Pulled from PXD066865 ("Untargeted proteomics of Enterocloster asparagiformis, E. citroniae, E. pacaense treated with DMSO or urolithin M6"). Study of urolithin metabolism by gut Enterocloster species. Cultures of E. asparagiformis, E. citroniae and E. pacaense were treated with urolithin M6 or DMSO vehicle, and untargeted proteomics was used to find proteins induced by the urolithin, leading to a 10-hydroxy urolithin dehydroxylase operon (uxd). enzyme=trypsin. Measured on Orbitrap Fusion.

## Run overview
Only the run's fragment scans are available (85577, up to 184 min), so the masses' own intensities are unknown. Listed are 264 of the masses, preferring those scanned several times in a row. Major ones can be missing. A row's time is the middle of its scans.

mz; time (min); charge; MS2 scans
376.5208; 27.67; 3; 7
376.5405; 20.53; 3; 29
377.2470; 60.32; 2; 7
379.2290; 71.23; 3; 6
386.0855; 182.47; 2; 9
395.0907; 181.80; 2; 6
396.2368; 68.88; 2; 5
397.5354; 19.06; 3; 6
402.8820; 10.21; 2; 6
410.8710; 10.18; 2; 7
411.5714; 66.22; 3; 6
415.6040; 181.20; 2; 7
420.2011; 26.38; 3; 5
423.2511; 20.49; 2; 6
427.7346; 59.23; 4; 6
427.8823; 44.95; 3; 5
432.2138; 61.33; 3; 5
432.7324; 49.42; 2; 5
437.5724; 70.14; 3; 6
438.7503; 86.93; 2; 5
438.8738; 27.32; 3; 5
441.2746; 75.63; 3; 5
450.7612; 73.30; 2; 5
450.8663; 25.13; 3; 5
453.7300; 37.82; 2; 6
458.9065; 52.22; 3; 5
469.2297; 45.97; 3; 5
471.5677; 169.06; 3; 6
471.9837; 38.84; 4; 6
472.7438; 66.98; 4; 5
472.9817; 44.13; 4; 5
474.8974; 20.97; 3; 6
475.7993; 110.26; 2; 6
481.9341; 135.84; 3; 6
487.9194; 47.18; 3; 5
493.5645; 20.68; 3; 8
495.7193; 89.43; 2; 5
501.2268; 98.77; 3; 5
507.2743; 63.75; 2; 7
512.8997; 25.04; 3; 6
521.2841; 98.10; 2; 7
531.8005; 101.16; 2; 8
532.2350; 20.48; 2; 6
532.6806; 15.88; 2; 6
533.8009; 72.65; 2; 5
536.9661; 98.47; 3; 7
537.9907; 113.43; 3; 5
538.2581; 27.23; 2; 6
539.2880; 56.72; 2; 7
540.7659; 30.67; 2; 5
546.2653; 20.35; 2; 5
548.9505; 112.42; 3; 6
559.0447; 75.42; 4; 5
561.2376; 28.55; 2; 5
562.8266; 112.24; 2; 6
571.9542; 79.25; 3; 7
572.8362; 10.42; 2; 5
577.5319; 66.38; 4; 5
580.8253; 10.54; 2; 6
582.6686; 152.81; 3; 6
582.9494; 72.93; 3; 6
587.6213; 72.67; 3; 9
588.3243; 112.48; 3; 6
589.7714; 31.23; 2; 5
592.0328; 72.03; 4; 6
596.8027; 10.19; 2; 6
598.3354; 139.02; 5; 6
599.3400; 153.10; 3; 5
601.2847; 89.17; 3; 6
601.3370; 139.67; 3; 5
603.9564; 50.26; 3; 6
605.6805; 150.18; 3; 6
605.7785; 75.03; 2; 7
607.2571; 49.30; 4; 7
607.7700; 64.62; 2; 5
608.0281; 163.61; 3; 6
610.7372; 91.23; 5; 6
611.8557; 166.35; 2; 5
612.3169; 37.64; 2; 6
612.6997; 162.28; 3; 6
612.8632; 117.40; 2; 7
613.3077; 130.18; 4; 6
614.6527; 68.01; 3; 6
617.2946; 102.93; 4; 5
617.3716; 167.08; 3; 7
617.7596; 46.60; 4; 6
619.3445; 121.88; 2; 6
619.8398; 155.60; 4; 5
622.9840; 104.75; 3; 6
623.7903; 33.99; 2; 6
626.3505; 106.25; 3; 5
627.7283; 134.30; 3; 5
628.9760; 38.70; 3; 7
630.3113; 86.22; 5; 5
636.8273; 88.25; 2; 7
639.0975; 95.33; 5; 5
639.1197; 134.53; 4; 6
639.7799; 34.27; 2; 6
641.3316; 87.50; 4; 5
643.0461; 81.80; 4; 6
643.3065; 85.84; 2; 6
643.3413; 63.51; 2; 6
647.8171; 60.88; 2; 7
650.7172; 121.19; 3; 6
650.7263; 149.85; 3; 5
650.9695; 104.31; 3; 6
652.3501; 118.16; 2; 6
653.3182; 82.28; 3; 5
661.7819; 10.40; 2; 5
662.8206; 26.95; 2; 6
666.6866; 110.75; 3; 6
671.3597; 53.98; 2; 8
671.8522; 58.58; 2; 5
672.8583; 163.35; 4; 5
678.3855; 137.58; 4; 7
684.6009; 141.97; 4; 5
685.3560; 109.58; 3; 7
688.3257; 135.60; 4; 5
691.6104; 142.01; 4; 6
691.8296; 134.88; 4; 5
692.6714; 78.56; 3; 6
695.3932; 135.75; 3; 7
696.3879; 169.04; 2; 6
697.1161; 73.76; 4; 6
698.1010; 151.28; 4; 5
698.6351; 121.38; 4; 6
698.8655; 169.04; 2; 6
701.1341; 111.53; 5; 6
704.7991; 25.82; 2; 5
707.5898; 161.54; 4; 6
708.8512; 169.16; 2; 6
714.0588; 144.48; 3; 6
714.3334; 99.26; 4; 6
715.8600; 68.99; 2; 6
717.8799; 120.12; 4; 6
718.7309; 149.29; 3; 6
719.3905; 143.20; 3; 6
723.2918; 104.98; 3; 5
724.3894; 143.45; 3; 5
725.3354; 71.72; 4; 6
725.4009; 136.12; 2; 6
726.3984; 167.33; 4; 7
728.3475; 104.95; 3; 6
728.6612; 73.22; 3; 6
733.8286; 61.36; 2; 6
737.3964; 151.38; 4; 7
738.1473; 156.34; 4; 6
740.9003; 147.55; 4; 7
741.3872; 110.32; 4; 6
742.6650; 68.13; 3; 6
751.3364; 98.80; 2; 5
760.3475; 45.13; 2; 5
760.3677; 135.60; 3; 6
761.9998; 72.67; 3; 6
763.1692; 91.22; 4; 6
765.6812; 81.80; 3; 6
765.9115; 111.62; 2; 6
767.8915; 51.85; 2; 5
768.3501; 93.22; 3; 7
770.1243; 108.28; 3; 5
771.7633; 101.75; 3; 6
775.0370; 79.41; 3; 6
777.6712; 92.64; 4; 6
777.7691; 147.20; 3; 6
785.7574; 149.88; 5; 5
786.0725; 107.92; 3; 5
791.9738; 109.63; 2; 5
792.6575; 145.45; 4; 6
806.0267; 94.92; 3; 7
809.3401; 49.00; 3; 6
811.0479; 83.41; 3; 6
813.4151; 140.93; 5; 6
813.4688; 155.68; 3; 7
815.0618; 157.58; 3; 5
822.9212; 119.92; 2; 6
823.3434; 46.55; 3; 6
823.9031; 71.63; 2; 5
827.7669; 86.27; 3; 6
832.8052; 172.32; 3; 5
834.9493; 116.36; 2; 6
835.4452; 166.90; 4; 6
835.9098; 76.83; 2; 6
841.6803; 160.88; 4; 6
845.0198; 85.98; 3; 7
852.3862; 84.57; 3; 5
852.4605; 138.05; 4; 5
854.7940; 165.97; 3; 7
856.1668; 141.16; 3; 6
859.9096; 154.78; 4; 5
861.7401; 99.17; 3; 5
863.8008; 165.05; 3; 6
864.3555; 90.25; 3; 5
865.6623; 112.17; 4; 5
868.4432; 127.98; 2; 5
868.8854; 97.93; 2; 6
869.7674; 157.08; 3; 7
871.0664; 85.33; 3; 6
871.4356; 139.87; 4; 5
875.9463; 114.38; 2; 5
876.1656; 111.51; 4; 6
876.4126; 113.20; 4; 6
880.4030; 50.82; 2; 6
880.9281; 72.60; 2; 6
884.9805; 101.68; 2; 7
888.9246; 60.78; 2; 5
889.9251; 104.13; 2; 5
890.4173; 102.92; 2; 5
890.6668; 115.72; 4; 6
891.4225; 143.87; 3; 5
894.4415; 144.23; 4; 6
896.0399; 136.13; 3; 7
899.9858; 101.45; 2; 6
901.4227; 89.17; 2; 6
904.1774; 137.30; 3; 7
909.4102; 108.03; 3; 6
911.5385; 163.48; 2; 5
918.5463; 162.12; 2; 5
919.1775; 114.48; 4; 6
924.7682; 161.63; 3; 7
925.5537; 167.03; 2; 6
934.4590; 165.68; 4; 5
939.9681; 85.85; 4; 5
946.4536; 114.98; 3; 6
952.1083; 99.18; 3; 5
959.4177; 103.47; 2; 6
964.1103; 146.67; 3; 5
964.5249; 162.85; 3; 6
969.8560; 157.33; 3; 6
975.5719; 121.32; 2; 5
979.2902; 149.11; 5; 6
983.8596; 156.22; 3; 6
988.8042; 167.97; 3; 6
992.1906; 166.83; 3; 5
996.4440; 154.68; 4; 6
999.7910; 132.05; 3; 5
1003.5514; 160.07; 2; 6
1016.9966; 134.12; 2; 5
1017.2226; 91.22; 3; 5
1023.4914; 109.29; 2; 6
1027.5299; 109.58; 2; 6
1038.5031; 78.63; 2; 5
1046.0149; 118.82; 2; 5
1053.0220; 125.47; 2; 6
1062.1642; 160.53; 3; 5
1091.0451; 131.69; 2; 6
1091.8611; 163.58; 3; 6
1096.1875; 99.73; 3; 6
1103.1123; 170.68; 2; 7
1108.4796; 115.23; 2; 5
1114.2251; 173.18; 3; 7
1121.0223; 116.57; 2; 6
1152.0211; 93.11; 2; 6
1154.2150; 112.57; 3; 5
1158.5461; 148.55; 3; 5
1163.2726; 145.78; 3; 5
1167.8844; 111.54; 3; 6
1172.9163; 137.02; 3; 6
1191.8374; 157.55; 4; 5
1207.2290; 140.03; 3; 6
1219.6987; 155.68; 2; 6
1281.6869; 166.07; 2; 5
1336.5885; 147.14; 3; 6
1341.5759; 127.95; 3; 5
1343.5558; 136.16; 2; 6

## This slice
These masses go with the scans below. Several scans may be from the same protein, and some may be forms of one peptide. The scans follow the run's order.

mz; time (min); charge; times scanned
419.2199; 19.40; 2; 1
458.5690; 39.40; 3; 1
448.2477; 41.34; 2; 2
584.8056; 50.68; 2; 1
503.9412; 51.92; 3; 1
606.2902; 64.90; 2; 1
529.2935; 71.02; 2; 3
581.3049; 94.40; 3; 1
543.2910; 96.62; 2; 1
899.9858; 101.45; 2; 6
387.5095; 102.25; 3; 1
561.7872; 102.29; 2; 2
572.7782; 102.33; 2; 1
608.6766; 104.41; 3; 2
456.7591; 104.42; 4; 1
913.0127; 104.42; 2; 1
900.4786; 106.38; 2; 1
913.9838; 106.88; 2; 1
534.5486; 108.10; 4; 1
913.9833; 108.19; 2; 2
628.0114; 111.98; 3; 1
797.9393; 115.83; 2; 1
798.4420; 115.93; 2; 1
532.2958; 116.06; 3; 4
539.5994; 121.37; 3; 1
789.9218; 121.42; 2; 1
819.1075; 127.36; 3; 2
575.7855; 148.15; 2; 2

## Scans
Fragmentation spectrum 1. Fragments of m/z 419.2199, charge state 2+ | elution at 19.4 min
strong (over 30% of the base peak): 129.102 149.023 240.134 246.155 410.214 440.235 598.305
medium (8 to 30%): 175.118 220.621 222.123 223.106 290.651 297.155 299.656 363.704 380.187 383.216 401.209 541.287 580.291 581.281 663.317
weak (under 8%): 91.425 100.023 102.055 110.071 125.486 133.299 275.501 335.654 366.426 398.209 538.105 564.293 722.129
First choice: (pyro)-QKGTGHAR
Estimated confidence: near certain
Assigned peaks: y1 at 175.118, y2 at 246.155, y3 at 383.216, y4 at 440.235, y4(2+) at 220.621, y5 at 541.287, y6 at 598.305, y6(2+) at 299.656, y7(2+) at 363.704, b2 at 240.134, b3 at 297.155, b7 at 663.317, y6-18 at 580.291, y6-17 at 581.281, y6-18(2+) at 290.651, b2-18 at 222.123, b2-17 at 223.106, b4-18 at 380.187, parent-18(2+) at 410.214, imm H at 110.071

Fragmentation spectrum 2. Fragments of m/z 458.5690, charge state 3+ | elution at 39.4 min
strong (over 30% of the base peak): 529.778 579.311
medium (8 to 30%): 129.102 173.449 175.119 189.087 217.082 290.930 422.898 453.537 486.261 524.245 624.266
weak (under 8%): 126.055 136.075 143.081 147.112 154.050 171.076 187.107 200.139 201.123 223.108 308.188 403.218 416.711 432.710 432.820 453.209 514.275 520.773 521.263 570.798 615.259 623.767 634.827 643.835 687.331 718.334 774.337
First choice: SEVSGGGRK(cm)PWR
Estimated confidence: long shot
Assigned peaks: y1 at 175.119, y8(2+) at 486.261, y9(2+) at 529.778, y10(2+) at 579.311, y11(2+) at 643.835, b2 at 217.082, y9-18(2+) at 520.773, y9-17(2+) at 521.263, y10-17(2+) at 570.798, y11-18(2+) at 634.827, a2 at 189.087, VS internal at 187.107

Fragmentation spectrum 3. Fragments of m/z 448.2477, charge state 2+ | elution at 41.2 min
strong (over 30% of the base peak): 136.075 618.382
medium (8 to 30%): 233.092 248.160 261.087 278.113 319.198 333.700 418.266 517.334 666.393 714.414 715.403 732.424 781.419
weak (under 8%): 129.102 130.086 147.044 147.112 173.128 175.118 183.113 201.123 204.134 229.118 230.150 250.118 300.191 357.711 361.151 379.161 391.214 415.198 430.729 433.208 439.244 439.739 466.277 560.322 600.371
First choice: YNTVVATK
Estimated confidence: near certain
Assigned peaks: y1 at 147.112, y2 at 248.160, y3 at 319.198, y4 at 418.266, y5 at 517.334, y6 at 618.382, y7 at 732.424, b2 at 278.113, b3 at 379.161, y1-18 at 129.102, y1-17 at 130.086, y2-18 at 230.150, y4-17(2+) at 201.123, y6-18 at 600.371, y7-18 at 714.414, y7-17 at 715.403, y7-18(2+) at 357.711, b2-17 at 261.087, b3-18 at 361.151, a2 at 250.118, parent-18(2+) at 439.244, TVV internal at 300.191, imm Y at 136.075

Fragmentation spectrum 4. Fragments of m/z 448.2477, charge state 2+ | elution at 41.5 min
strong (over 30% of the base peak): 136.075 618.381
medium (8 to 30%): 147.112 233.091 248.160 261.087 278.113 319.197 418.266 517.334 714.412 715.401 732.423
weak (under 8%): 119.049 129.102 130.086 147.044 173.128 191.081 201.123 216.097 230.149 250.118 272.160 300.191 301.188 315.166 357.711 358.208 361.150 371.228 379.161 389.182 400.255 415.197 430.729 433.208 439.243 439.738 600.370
Same precursor as scan 3 and at about the same time. Recurring here: that scan's b3, y1, y2, y3, y4, y5, y6 and y7.
First choice: YNTVVATK
Estimated confidence: near certain
Assigned peaks: y1 at 147.112, y2 at 248.160, y3 at 319.197, y4 at 418.266, y5 at 517.334, y6 at 618.381, y7 at 732.423, b2 at 278.113, b3 at 379.161, y1-18 at 129.102, y1-17 at 130.086, y2-18 at 230.149, y3-18 at 301.188, y4-18 at 400.255, y4-17(2+) at 201.123, y6-18 at 600.370, y7-18 at 714.412, y7-17 at 715.401, y7-18(2+) at 357.711, b2-17 at 261.087, b3-18 at 361.150, a2 at 250.118, parent-18(2+) at 439.243, parent-17(2+) at 439.738, NT internal at 216.097, VAT internal at 272.160, TVV internal at 300.191, NTV internal at 315.166, TVVA internal at 371.228, imm Y at 136.075

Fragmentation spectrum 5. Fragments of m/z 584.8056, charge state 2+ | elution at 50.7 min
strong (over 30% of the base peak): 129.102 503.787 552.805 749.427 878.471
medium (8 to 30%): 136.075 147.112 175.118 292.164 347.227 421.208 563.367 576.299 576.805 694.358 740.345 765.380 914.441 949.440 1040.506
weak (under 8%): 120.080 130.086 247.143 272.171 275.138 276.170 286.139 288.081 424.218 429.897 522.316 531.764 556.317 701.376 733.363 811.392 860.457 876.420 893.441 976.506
First choice: KFQGVM(ox)DSLK
Estimated confidence: near certain
Assigned peaks: y1 at 147.112, y3 at 347.227, y7 at 765.380, y8 at 893.441, y9 at 1040.506, b2 at 276.170, y1-18 at 129.102, y1-17 at 130.086, y8-17 at 876.420, y9-64 at 976.506, parent-64(2+) at 552.805, imm F at 120.080
Looks chimeric with: YKEGEFKLR [z=2] - y1 at 175.118, b2 at 292.164, b3 at 421.208, y4 at 563.367, y6 at 749.427, y7 at 878.471

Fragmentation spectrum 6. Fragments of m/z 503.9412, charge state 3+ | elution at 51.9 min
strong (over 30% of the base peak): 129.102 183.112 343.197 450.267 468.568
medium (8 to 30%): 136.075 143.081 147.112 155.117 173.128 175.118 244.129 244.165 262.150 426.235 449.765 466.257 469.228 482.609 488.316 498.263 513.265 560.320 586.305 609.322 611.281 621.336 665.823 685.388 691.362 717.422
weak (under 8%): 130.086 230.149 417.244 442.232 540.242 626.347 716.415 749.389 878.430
First choice: KFQGVM(ox)DSLKVNK
Estimated confidence: very likely
Assigned peaks: y1 at 147.112, y4 at 488.316, y12(2+) at 691.362, b5 at 560.320, y1-18 at 129.102, y1-17 at 130.086, y2-17 at 244.129, y3-17 at 343.197, y11-17(2+) at 609.322, parent-64(3+) at 482.609, parent-17(3+) at 498.263

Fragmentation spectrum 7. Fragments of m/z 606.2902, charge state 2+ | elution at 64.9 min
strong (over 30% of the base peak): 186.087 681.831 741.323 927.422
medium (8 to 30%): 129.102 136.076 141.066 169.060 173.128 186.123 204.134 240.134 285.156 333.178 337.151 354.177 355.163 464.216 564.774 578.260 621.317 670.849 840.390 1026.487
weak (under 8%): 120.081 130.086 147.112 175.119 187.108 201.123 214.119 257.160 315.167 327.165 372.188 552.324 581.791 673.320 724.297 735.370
First choice: ANVSVYNMEGK
Estimated confidence: near certain
Assigned peaks: y1 at 147.112, y2 at 204.134, y3 at 333.178, y4 at 464.216, y5 at 578.260, y6 at 741.323, y7 at 840.390, y8 at 927.422, y9 at 1026.487, b2 at 186.087, b3 at 285.156, b4 at 372.188, y1-18 at 129.102, y1-17 at 130.086, y2-18 at 186.123, y2-17 at 187.108, y3-18 at 315.167, y6-17 at 724.297, b2-17 at 169.060, b4-18 at 354.177, b4-17 at 355.163, a3 at 257.160, NV internal at 214.119, imm Y at 136.076

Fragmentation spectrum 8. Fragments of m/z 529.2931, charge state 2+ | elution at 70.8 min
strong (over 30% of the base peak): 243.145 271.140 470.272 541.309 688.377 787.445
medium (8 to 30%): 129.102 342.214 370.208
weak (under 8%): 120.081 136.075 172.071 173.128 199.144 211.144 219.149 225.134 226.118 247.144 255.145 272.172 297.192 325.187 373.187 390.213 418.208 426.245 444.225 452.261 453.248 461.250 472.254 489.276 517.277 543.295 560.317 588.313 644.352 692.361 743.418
First choice: GGGVVFAPTPR
Estimated confidence: near certain
Assigned peaks: y2 at 272.172, y4 at 470.272, y5 at 541.309, y6 at 688.377, y7 at 787.445, b3 at 172.071, b4 at 271.140, b5 at 370.208, b6 at 517.277, b7 at 588.313, y2-17 at 255.145, y4-18 at 452.261, y4-17 at 453.248, a4 at 243.145, a5 at 342.214, a7 at 560.317, VV internal at 199.144, VF-28 internal at 219.149, VF internal at 247.144, imm F at 120.081

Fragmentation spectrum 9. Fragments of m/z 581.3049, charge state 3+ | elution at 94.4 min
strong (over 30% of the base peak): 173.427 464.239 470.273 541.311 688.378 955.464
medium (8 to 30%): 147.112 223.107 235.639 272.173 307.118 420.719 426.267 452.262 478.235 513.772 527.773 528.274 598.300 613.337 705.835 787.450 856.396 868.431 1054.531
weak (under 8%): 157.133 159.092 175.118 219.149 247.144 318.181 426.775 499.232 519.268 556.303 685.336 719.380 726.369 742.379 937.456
Relative to scan 8, the neutral mass is about 684.32 Da heavier. Shared peaks include scan 8's y2, y4, y5, y6 and y7. Shifted by that mass: that scan's b3 to 856.396 (b8 here), b4 to 955.464 (b9 here), b5 to 1054.531 (b10 here).
First choice: SPQWK(cm)GGGVVFAPTPR
Estimated confidence: likely
Assigned peaks: y1 at 175.118, y2 at 272.173, y4 at 470.273, y4(2+) at 235.639, y5 at 541.311, y6 at 688.378, y7 at 787.450, b4 at 499.232, b5 at 685.336, b8 at 856.396, b9 at 955.464, b9(2+) at 478.235, b10 at 1054.531, b10(2+) at 527.773, y4-18 at 452.262, y12-18(2+) at 613.337, b9-18 at 937.456, VF-28 internal at 219.149, VF internal at 247.144, VFA internal at 318.181, PQWK(cm) internal at 598.300, imm W at 159.092, b10(2+)+i at 528.274

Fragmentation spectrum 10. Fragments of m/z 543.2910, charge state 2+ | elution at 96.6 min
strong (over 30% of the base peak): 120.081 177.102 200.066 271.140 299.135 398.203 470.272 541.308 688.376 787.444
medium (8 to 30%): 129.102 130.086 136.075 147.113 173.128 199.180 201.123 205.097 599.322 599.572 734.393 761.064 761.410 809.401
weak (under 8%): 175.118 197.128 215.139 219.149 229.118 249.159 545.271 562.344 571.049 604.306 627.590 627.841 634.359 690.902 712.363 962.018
Compared with scan 8, the neutral mass is about 28.00 Da heavier. The peaks in common include that scan's y4, y5, y6 and y7. Shifted by that mass: that scan's b3 to 200.066, b4 to 299.135, b5 to 398.203, b6 to 545.271.
First choice: (fo)-GGGVVFAPTPR
Estimated confidence: very likely
Assigned peaks: y1 at 175.118, y4 at 470.272, y5 at 541.308, y6 at 688.376, y7 at 787.444, b3 at 200.066, b4 at 299.135, b5 at 398.203, b6 at 545.271, a4 at 271.140, imm F at 120.081

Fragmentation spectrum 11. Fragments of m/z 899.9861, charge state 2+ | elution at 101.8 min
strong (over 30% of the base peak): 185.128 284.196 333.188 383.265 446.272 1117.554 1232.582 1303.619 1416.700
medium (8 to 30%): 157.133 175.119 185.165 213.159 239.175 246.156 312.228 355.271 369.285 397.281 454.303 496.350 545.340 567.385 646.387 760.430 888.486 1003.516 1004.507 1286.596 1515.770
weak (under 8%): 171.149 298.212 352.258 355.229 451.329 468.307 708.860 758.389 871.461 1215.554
First choice: ALVVLADNDQNTVLSAR
Estimated confidence: near certain
Assigned peaks: y1 at 175.119, y2 at 246.156, y3 at 333.188, y4 at 446.272, y5 at 545.340, y6 at 646.387, y7 at 760.430, y8 at 888.486, y9 at 1003.516, y10 at 1117.554, y11 at 1232.582, y12 at 1303.619, y13 at 1416.700, y13(2+) at 708.860, y14 at 1515.770, y14(2+) at 758.389, b2 at 185.128, b3 at 284.196, b4 at 383.265, b5 at 496.350, b6 at 567.385, y8-17 at 871.461, y11-17 at 1215.554, y12-17 at 1286.596, a2 at 157.133, a4 at 355.271, LV-28 internal at 185.165, LV internal at 213.159, LVV internal at 312.228

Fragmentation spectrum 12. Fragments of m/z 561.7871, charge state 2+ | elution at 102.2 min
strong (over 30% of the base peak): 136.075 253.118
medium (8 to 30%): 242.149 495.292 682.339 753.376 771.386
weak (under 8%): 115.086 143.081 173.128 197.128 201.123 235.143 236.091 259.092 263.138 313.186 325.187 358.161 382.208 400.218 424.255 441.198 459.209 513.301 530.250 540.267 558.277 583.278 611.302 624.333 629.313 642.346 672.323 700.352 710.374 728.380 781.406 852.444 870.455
First choice: AAVASIEEVYA
Estimated confidence: near certain
Assigned peaks: y2 at 253.118, b2 at 143.081, b3 at 242.149, b4 at 313.186, b5 at 400.218, b6 at 513.301, b7 at 642.346, b8 at 771.386, b9 at 870.455, b5-18 at 382.208, b6-18 at 495.292, b7-18 at 624.333, b8-18 at 753.376, b9-18 at 852.444, a2 at 115.086, SI-28 internal at 173.128, SI internal at 201.123, VY-28 internal at 235.143, EE internal at 259.092, VY internal at 263.138, EEV internal at 358.161, SIEE internal at 459.209, imm Y at 136.075

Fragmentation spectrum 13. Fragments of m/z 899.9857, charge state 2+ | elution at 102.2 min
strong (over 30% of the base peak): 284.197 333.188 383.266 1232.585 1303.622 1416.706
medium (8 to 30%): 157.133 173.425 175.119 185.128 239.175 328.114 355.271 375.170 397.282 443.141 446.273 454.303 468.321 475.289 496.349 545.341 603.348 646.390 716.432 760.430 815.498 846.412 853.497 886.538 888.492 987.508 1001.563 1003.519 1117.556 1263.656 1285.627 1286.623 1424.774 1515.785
Same precursor as scan 11 and at about the same time. Recurring here: scan 11's y7, y8, y9, y10, y11, y12, y13 and y14.
First choice: ALVVLADNDQNTVLSAR
Estimated confidence: near certain
Assigned peaks: y1 at 175.119, y3 at 333.188, y4 at 446.273, y5 at 545.341, y6 at 646.390, y7 at 760.430, y8 at 888.492, y9 at 1003.519, y10 at 1117.556, y11 at 1232.585, y12 at 1303.622, y13 at 1416.706, y14 at 1515.785, b2 at 185.128, b3 at 284.197, b4 at 383.266, b5 at 496.349, a2 at 157.133, a4 at 355.271

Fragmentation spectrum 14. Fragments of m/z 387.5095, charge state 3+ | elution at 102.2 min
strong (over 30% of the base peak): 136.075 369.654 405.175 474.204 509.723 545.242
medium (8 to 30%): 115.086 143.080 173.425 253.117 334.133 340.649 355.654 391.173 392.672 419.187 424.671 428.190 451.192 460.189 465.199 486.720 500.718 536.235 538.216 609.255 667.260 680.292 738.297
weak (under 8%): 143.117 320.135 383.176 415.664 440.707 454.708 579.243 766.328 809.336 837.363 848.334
First choice: AAVASIEEVYA, carrying a calcium ion in place of two protons (+37.947 Da) at an undetermined site
Estimated confidence: toss-up
Assigned peaks: y2 at 253.117, y7 at 848.334, b2 at 143.080, b8 at 809.336, a2 at 115.086, imm Y at 136.075

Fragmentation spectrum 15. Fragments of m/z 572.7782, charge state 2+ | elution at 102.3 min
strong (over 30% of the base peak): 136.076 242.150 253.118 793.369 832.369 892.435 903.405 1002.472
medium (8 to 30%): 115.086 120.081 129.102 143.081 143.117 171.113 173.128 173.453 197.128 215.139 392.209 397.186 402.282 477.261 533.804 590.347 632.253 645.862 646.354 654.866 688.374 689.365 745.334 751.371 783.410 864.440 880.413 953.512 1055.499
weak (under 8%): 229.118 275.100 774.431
Relative to scan 12, the neutral mass is about 21.98 Da heavier. Shared peaks include that scan's b2, b3 and y2. Moved by the same mass: that scan's b8 to 793.369, b9 to 892.435.
First choice: AAVASIEEVYA with a sodium ion in place of a proton (+21.982 Da); the site is not settled
Estimated confidence: very likely
Assigned peaks: y2 at 253.118, y5 at 632.253, y6 at 745.334, y7 at 832.369, y8 at 903.405, y9 at 1002.472, b2 at 143.081, b3 at 242.150, b8 at 793.369, b9 at 892.435, b10 at 1055.499, a2 at 115.086, a9 at 864.440, AV-28 internal at 143.117, AV internal at 171.113, imm Y at 136.076

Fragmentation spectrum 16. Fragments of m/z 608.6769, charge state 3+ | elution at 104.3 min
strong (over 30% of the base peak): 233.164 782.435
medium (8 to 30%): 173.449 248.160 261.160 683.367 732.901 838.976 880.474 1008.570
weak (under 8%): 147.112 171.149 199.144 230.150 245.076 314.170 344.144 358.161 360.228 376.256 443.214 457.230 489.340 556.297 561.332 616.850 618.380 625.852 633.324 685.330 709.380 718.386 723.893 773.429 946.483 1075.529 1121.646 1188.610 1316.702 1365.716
First choice: FIVVDELKFDEIKTK
Estimated confidence: near certain
Assigned peaks: y1 at 147.112, y2 at 248.160, y3 at 376.256, y4 at 489.340, y5 at 618.380, y7 at 880.474, y8 at 1008.570, y9 at 1121.646, y9(2+) at 561.332, y10(2+) at 625.852, y11 at 1365.716, y11(2+) at 683.367, y12(2+) at 732.901, y13(2+) at 782.435, y14(2+) at 838.976, b2 at 261.160, b3 at 360.228, y2-18 at 230.150, y10-18(2+) at 616.850, y12-18(2+) at 723.893, y13-18(2+) at 773.429, a2 at 233.164, VV-28 internal at 171.149, VV internal at 199.144, DE internal at 245.076, VVD internal at 314.170, VDE internal at 344.144, DEL internal at 358.161, VVDE internal at 443.214, VDEL internal at 457.230

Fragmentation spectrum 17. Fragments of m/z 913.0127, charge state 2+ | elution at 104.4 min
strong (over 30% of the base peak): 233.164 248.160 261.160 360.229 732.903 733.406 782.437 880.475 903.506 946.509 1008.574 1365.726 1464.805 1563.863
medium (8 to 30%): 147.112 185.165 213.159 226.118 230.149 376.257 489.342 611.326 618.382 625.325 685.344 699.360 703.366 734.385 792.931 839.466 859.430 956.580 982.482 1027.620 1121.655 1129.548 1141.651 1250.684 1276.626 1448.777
First choice: FIVVDELKFDEIKTK picked at isotope +1
Estimated confidence: near certain
Assigned peaks: y1 at 147.112, y2 at 248.160, y3 at 376.257, y4 at 489.342, y5 at 618.382, y6 at 733.406, y7 at 880.475, y8 at 1008.574, y9 at 1121.655, y10 at 1250.684, y11 at 1365.726, y12 at 1464.805, y12(2+) at 732.903, y13 at 1563.863, y13(2+) at 782.437, b2 at 261.160, b3 at 360.229, b6 at 703.366, b12 at 1448.777, b14(2+) at 839.466, y2-18 at 230.149, b6-18 at 685.344, a2 at 233.164, parent-18(2+) at 903.506, IV-28 internal at 185.165, IV internal at 213.159

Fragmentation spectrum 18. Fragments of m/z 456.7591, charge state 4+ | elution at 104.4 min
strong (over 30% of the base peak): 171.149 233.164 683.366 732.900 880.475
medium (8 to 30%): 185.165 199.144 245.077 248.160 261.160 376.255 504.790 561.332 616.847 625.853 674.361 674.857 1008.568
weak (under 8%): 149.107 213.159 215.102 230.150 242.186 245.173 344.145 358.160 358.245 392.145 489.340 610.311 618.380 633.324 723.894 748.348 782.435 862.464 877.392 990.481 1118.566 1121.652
Same neutral mass as scan 16, at another charge and at about the same time. Shared peaks include that scan's y7, y8, y9, y9(2+), y10(2+), y11(2+), y12(2+) and y13(2+).
First choice: FIVVDELKFDEIKTK
Estimated confidence: near certain
Assigned peaks: y2 at 248.160, y3 at 376.255, y4 at 489.340, y4(2+) at 245.173, y5 at 618.380, y7 at 880.475, y8 at 1008.568, y8(2+) at 504.790, y9 at 1121.652, y9(2+) at 561.332, y10(2+) at 625.853, y11(2+) at 683.366, y12(2+) at 732.900, y13(2+) at 782.435, b2 at 261.160, y2-18 at 230.150, y3-18 at 358.245, y7-18 at 862.464, y10-18(2+) at 616.847, y11-18(2+) at 674.361, y11-17(2+) at 674.857, y12-18(2+) at 723.894, a2 at 233.164, VV-28 internal at 171.149, IV-28 internal at 185.165, VV internal at 199.144, IV internal at 213.159, VD internal at 215.102, LK internal at 242.186, DE internal at 245.077, VDE internal at 344.145, DEL internal at 358.160, FDE internal at 392.145

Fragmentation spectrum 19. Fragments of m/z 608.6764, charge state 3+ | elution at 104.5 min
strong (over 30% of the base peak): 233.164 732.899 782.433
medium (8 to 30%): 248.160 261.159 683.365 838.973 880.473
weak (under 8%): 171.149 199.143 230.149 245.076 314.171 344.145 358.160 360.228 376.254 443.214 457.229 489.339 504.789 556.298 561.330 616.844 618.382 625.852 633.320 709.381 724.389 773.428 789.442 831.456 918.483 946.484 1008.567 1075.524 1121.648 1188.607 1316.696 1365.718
The same neutral mass as scan 18, in a different charge state and at about the same time. Recurring here: that scan's y8, y8(2+), y9, y9(2+), y10(2+), y11(2+), y12(2+) and y13(2+).
First choice: FIVVDELKFDEIKTK
Estimated confidence: near certain
Assigned peaks: y2 at 248.160, y3 at 376.254, y4 at 489.339, y5 at 618.382, y7 at 880.473, y8 at 1008.567, y8(2+) at 504.789, y9 at 1121.648, y9(2+) at 561.330, y10(2+) at 625.852, y11 at 1365.718, y11(2+) at 683.365, y12(2+) at 732.899, y13(2+) at 782.433, y14(2+) at 838.973, b2 at 261.159, b3 at 360.228, y2-18 at 230.149, y10-18(2+) at 616.844, y12-17(2+) at 724.389, y13-18(2+) at 773.428, a2 at 233.164, VV-28 internal at 171.149, VV internal at 199.143, DE internal at 245.076, VVD internal at 314.171, VDE internal at 344.145, DEL internal at 358.160, VVDE internal at 443.214, VDEL internal at 457.229

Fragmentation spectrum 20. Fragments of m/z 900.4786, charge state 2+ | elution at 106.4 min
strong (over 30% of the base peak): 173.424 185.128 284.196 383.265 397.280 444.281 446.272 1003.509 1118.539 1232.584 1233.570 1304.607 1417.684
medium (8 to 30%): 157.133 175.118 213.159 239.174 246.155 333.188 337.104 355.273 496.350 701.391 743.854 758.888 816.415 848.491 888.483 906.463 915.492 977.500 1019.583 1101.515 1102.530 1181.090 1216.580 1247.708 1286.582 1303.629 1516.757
Against scan 11, the neutral mass is about 0.99 Da heavier. Shared peaks include that scan's b4, b5, y1, y2, y3, y4, y8 and y9. Moved by the same mass: scan 11's y10 to 1118.539, y11 to 1233.570, y12 to 1304.607, y13 to 1417.684, y14 to 1516.757.
First choice: ALVVLADN(deam)DQNTVLSAR
Estimated confidence: near certain
Assigned peaks: y1 at 175.118, y2 at 246.155, y3 at 333.188, y4 at 446.272, y8 at 888.483, y9 at 1003.509, y10 at 1118.539, y11 at 1233.570, y12 at 1304.607, y13 at 1417.684, y14 at 1516.757, y14(2+) at 758.888, b2 at 185.128, b3 at 284.196, b4 at 383.265, b5 at 496.350, y10-17 at 1101.515, y12-18 at 1286.582, a2 at 157.133, LV internal at 213.159

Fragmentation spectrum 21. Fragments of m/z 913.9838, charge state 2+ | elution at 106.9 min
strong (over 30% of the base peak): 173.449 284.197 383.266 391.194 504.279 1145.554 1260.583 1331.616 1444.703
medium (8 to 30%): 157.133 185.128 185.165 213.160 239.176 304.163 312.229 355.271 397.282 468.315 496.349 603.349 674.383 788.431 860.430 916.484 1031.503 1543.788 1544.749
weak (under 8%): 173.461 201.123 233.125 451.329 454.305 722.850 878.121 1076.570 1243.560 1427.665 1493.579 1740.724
Compared with scan 11, this peptide measures about 28.00 Da heavier. Recurring here: that scan's b2, b3, b4 and b5. Shifted by that mass: that scan's y6 to 674.383, y7 to 788.431, y8 to 916.484, y9 to 1031.503, y10 to 1145.554.
First choice: ALVVLADNDQNTVLS(fo)AR
Estimated confidence: likely
Not ruled out: ALVVLADNDQNT(fo)VLSAR - long shot
Localization is not certain.
Assigned peaks for the leading candidate: y6 at 674.383, y7 at 788.431, y8 at 916.484, y9 at 1031.503, y10 at 1145.554, y11 at 1260.583, y12 at 1331.616, y13 at 1444.703, y13(2+) at 722.850, b2 at 185.128, b3 at 284.197, b4 at 383.266, b5 at 496.349, y11-17 at 1243.560, y13-17 at 1427.665, a2 at 157.133, a4 at 355.271, LV-28 internal at 185.165, TV internal at 201.123, LV internal at 213.160, LVV internal at 312.229

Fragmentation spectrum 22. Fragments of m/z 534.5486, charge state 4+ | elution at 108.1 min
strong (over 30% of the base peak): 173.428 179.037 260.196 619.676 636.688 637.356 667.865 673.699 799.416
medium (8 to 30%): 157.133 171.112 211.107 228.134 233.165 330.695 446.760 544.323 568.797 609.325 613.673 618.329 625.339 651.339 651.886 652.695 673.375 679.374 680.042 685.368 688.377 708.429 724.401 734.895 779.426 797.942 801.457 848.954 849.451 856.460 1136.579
First choice: VQANKFIVVDELKFDEIK
Estimated confidence: near certain
Assigned peaks: y2 at 260.196, y5 at 651.339, y6 at 779.426, y7(2+) at 446.760, y9 at 1136.579, y9(2+) at 568.797, y10(2+) at 618.329, y11(2+) at 667.865, y12(2+) at 724.401, y13(2+) at 797.942, y16(3+) at 636.688, y17(3+) at 679.374, b2 at 228.134, b6 at 688.377, b7 at 801.457, y10-18(2+) at 609.325, b2-17 at 211.107

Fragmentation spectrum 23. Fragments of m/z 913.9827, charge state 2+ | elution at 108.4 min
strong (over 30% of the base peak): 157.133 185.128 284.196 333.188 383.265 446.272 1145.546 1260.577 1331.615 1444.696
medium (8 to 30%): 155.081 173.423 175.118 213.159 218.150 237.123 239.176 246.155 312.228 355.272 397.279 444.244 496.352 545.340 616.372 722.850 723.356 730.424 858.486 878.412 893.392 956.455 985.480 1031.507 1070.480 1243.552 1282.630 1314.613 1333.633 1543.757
Compared with scan 11, the neutral mass is about 27.99 Da heavier. Shared peaks include scan 11's b3, b4, b5, y1, y2, y3, y4 and y5. Shifted by that mass: scan 11's y9 to 1031.507, y10 to 1145.546, y11 to 1260.577, y12 to 1331.615, y13 to 1444.696.
First choice: ALVVLADNDQNT(fo)VLSAR
Estimated confidence: very likely
Assigned peaks: y1 at 175.118, y2 at 246.155, y3 at 333.188, y4 at 446.272, y5 at 545.340, y9 at 1031.507, y10 at 1145.546, y11 at 1260.577, y12 at 1331.615, y13 at 1444.696, y13(2+) at 722.850, y14 at 1543.757, b2 at 185.128, b3 at 284.196, b4 at 383.265, b5 at 496.352, b12 at 1282.630, y11-17 at 1243.552, a2 at 157.133, a4 at 355.272, LV internal at 213.159, LVV internal at 312.228, y13(2+)+i at 723.356

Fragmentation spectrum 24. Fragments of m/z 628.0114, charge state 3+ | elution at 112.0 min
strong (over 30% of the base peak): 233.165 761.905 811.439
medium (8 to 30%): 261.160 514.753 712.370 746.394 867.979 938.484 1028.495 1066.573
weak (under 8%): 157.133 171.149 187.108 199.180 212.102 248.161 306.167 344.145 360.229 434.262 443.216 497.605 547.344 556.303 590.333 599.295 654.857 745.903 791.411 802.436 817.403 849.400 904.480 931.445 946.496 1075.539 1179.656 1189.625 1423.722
First choice: FIVVDELKFDEIKTK(cm)
Estimated confidence: long shot
Not ruled out: FIVVDELKFDEIK(cm)TK - long shot
Localization is not certain.
Assigned peaks for the leading candidate: y2 at 306.167, y3 at 434.262, y4 at 547.344, y6 at 791.411, y7 at 938.484, y8 at 1066.573, y9 at 1179.656, y9(2+) at 590.333, y10(2+) at 654.857, y11 at 1423.722, y11(2+) at 712.370, y12(2+) at 761.905, y13(2+) at 811.439, y14(2+) at 867.979, b2 at 261.160, b3 at 360.229, y1-18 at 187.108, y13-18(2+) at 802.436, b10-17 at 1189.625, a2 at 233.165, VDE internal at 344.145, VVDE internal at 443.216

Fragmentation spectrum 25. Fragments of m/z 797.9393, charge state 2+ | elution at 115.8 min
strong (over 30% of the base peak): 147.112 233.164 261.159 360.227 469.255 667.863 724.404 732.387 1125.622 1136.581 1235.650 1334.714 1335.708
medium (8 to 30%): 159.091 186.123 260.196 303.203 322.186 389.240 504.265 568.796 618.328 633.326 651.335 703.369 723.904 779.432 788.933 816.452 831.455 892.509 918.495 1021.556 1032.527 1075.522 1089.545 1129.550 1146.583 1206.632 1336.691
Relative to scan 18, the neutral mass is about 229.14 Da lighter. The peaks in common include scan 18's b2. Shifted by that mass: scan 18's y3 to 147.112 (y1 here), y4 to 260.196 (y2 here), y5 to 389.240 (y3 here), y7 to 651.335 (y5 here), y8 to 779.432 (y6 here).
First choice: FIVVDELKFDEIK
Estimated confidence: near certain
Assigned peaks: y1 at 147.112, y2 at 260.196, y3 at 389.240, y4 at 504.265, y5 at 651.335, y6 at 779.432, y7 at 892.509, y8 at 1021.556, y9 at 1136.581, y9(2+) at 568.796, y10 at 1235.650, y10(2+) at 618.328, y11 at 1334.714, y11(2+) at 667.863, y12(2+) at 724.404, b2 at 261.159, b3 at 360.227, b6 at 703.369, b7 at 816.452, b10 at 1206.632, y5-18 at 633.326, a2 at 233.164, parent-18(2+) at 788.933, y11+i at 1335.708

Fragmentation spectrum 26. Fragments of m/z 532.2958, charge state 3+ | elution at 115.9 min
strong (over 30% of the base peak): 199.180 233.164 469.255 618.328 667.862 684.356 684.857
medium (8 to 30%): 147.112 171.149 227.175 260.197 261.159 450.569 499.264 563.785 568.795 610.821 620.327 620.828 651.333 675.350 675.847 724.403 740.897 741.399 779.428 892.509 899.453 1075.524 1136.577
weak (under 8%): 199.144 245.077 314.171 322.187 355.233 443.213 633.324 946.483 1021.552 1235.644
Same neutral mass as scan 25, at another charge and at about the same time. Recurring here: that scan's y7, y8, y9, y9(2+), y10, y10(2+), y11(2+) and y12(2+).
First choice: FIVVDELKFDEIK
Estimated confidence: near certain
Assigned peaks: y1 at 147.112, y2 at 260.197, y5 at 651.333, y6 at 779.428, y7 at 892.509, y8 at 1021.552, y9 at 1136.577, y9(2+) at 568.795, y10 at 1235.644, y10(2+) at 618.328, y11(2+) at 667.862, y12(2+) at 724.403, b2 at 261.159, y5-18 at 633.324, a2 at 233.164, VVD internal at 314.171, VVDE internal at 443.213

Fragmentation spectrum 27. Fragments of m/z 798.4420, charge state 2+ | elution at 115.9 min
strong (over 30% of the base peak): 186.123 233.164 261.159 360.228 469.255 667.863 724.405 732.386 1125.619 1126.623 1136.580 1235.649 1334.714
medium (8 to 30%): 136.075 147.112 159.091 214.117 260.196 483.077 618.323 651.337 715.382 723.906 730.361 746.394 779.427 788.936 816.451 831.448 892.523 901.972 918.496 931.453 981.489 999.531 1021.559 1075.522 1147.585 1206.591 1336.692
First choice: FIVVDELKFDEIK picked at isotope +1
Estimated confidence: near certain
Assigned peaks: y1 at 147.112, y2 at 260.196, y5 at 651.337, y6 at 779.427, y8 at 1021.559, y9 at 1136.580, y10 at 1235.649, y10(2+) at 618.323, y11 at 1334.714, y11(2+) at 667.863, y12(2+) at 724.405, b2 at 261.159, b3 at 360.228, b7 at 816.451, a2 at 233.164, parent-18(2+) at 788.936

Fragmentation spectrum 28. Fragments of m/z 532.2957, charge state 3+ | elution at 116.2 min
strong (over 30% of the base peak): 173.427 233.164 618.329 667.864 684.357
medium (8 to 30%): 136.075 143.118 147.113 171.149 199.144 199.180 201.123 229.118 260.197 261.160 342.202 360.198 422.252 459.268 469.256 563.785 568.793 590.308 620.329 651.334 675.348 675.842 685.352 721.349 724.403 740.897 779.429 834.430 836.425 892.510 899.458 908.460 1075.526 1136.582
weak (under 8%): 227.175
Same precursor as scan 26 and at about the same time. The peaks in common include scan 26's y5, y6, y7, y9, y9(2+), y10(2+), y11(2+) and y12(2+).
First choice: FIVVDELKFDEIK
Estimated confidence: near certain
Assigned peaks: y1 at 147.113, y2 at 260.197, y5 at 651.334, y6 at 779.429, y7 at 892.510, y9 at 1136.582, y9(2+) at 568.793, y10(2+) at 618.329, y11(2+) at 667.864, y12(2+) at 724.403, b2 at 261.160, b6-18 at 685.352, a2 at 233.164, VV-28 internal at 171.149, VV internal at 199.144

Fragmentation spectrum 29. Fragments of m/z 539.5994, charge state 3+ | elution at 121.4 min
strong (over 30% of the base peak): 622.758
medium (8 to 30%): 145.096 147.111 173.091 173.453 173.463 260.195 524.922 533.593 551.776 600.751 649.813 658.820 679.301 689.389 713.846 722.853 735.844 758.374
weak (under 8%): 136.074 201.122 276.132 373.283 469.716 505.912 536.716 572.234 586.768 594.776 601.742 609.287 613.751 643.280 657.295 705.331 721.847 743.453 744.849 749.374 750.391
First choice: TAQVDSINVYDILK and a calcium ion in place of two protons (+37.947 Da), position not fixed by the fragments
Estimated confidence: very likely
Assigned peaks: y1 at 147.111, y2 at 260.195, y3 at 373.283, y10(2+) at 609.287, y11(2+) at 658.820, y12(2+) at 722.853, y13(2+) at 758.374, y13(3+) at 505.912, b2 at 173.091, y11-18(2+) at 649.813, y12-18(2+) at 713.846, y13-18(2+) at 749.374, a2 at 145.096, parent-18(3+) at 533.593, imm Y at 136.074

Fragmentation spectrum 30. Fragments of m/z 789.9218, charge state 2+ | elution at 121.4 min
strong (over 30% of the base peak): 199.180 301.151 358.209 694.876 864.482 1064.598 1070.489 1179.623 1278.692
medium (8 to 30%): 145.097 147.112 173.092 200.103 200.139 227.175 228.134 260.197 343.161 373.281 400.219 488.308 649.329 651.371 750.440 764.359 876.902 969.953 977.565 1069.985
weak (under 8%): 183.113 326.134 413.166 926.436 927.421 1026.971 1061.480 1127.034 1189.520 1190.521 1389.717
Relative to scan 29, the neutral mass is about 37.95 Da lighter. Shared peaks include that scan's b2, y1, y2 and y3.
First choice: TAQVDSINVYDILK
Estimated confidence: near certain
Assigned peaks: y1 at 147.112, y2 at 260.197, y3 at 373.281, y4 at 488.308, y5 at 651.371, y6 at 750.440, y7 at 864.482, y8 at 977.565, y9 at 1064.598, y10 at 1179.623, y11 at 1278.692, b2 at 173.092, b3 at 301.151, b4 at 400.219, y12-17 at 1389.717, y12-18(2+) at 694.876, a2 at 145.097, AQ internal at 200.103, QV-28 internal at 200.139, QV internal at 228.134, QVD internal at 343.161
Looks chimeric with: LLSNSVYDGVKDFYDGSFPGGK [z=3] - b2 at 227.175, y4 at 358.209, y7 at 649.329, y8 at 764.359, y9 at 927.421, y11 at 1189.520

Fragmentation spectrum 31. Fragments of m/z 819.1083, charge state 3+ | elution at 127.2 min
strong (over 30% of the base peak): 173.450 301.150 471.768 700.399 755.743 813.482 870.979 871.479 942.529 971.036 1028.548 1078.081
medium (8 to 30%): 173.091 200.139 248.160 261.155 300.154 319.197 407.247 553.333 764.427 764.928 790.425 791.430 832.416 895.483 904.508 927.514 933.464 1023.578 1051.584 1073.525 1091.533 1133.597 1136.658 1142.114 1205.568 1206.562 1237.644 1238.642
Compared with scan 30, the neutral mass is about 876.47 Da heavier. Recurring here: that scan's b2 and b3. Shifted by that mass: scan 30's y1 to 1023.578 (y9 here), y2 to 1136.658 (y10 here).
First choice: TAQVDSINVYDILKYNTVVATK
Estimated confidence: near certain
Assigned peaks: y2 at 248.160, y3 at 319.197, y8 at 895.483, y9 at 1023.578, y10 at 1136.658, y13(2+) at 764.427, y15(2+) at 870.979, y16(2+) at 927.514, y17(2+) at 971.036, y18(2+) at 1028.548, y19(2+) at 1078.081, y20(2+) at 1142.114, b2 at 173.091, b3 at 301.150, b10 at 1091.533, b11 at 1206.562, y20-17(2+) at 1133.597, b10-18 at 1073.525, y13(2+)+i at 764.928, y15(2+)+i at 871.479

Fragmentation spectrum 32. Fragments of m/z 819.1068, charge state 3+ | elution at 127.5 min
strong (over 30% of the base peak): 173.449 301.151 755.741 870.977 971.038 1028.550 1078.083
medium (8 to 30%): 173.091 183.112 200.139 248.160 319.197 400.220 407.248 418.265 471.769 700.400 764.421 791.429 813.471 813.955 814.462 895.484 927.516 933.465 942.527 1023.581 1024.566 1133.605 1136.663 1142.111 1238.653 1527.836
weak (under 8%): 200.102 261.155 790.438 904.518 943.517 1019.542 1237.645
The same precursor as scan 31 and at about the same time. The peaks in common include that scan's y10, y13(2+), y15(2+), y16(2+), y17(2+), y18(2+), y19(2+) and y20(2+).
First choice: TAQVDSINVYDILKYNTVVATK
Estimated confidence: near certain
Assigned peaks: y2 at 248.160, y3 at 319.197, y4 at 418.265, y8 at 895.484, y9 at 1023.581, y10 at 1136.663, y13 at 1527.836, y13(2+) at 764.421, y14(2+) at 813.955, y15(2+) at 870.977, y16(2+) at 927.516, y17(2+) at 971.038, y18(2+) at 1028.550, y19(2+) at 1078.083, y20(2+) at 1142.111, b2 at 173.091, b3 at 301.151, b4 at 400.220, y20-17(2+) at 1133.605, AQ internal at 200.102, y14(2+)+i at 814.462

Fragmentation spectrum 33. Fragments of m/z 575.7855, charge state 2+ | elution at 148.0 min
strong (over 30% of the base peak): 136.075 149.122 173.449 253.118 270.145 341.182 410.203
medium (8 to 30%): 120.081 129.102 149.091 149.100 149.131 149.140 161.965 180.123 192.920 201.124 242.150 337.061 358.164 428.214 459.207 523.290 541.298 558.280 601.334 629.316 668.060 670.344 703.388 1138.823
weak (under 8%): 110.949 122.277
Compared with scan 12, this peptide measures about 28.00 Da heavier. Recurring here: that scan's y2. Moved by the same mass: scan 12's b3 to 270.145, b4 to 341.182, b5 to 428.214, b6 to 541.298, b7 to 670.344.
First choice: (fo)-AAVASIEEVYA
Estimated confidence: very likely
Assigned peaks: y2 at 253.118, b3 at 270.145, b4 at 341.182, b5 at 428.214, b6 at 541.298, b7 at 670.344, b5-18 at 410.203, b6-18 at 523.290, a3 at 242.150, SI internal at 201.124, EEV internal at 358.164, SIEE internal at 459.207, imm Y at 136.075

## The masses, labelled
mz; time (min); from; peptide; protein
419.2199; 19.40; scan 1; (pyro)-QKGTGHAR; rplD
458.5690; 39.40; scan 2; SEVSGGGRK(cm)PWR (only a guess); rplD, if the peptide is right
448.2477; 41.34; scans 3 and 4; YNTVVATK; rplD
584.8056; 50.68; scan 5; KFQGVM(ox)DSLK; rplD
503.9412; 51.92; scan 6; KFQGVM(ox)DSLKVNK; rplD
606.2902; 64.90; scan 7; ANVSVYNMEGK; rplD
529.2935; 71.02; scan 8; GGGVVFAPTPR; rplD
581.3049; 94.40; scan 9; SPQWK(cm)GGGVVFAPTPR (uncertain); rplD, if the peptide is right
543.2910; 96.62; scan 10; (fo)-GGGVVFAPTPR; rplD
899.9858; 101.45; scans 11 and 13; ALVVLADNDQNTVLSAR; rplD
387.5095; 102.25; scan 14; AAVASIEEVYA, carrying a calcium ion in place of two protons (+37.947 Da) at an undetermined site (only a guess); rplD, if the peptide is right
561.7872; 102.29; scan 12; AAVASIEEVYA; rplD
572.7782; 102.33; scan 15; AAVASIEEVYA, carrying a sodium ion in place of a proton (+21.982 Da) at an undetermined site; rplD
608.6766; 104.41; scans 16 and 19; FIVVDELKFDEIKTK; rplD
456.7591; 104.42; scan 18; FIVVDELKFDEIKTK; rplD
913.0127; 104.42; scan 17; FIVVDELKFDEIKTK picked at isotope +1; rplD
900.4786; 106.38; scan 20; ALVVLADN(deam)DQNTVLSAR; rplD
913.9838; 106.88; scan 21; ALVVLADNDQNTVLS(fo)AR (site uncertain); rplD
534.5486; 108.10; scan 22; VQANKFIVVDELKFDEIK; rplD
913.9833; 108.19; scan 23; ALVVLADNDQNT(fo)VLSAR; rplD
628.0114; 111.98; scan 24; FIVVDELKFDEIKTK(cm) (only a guess); rplD, if the peptide is right
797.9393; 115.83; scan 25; FIVVDELKFDEIK; rplD
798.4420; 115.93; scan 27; FIVVDELKFDEIK picked at isotope +1; rplD
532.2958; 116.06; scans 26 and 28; FIVVDELKFDEIK; rplD
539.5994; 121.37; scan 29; TAQVDSINVYDILK + a calcium ion in place of two protons (+37.947 Da) (site open); rplD
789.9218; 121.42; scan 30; TAQVDSINVYDILK; rplD
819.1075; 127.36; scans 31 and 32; TAQVDSINVYDILKYNTVVATK; rplD
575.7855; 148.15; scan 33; (fo)-AAVASIEEVYA; rplD

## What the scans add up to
- Scans 1, 3, 4, 5, 6, 7, 8, 10, 11, 12, 13, 15, 16, 17, 18, 19, 20, 21, 22, 23, 25, 26, 27, 28, 29, 30, 31, 32 and 33: 13 peptides of Large ribosomal subunit protein uL4 (rplD, A0ABV1D9H1, Enterocloster hominis). These scans cover residues 2-12, 67-74, 85-95, 118-167 and 174-206 of its 206 residues. Scans 2, 9, 14 and 24 may belong here too.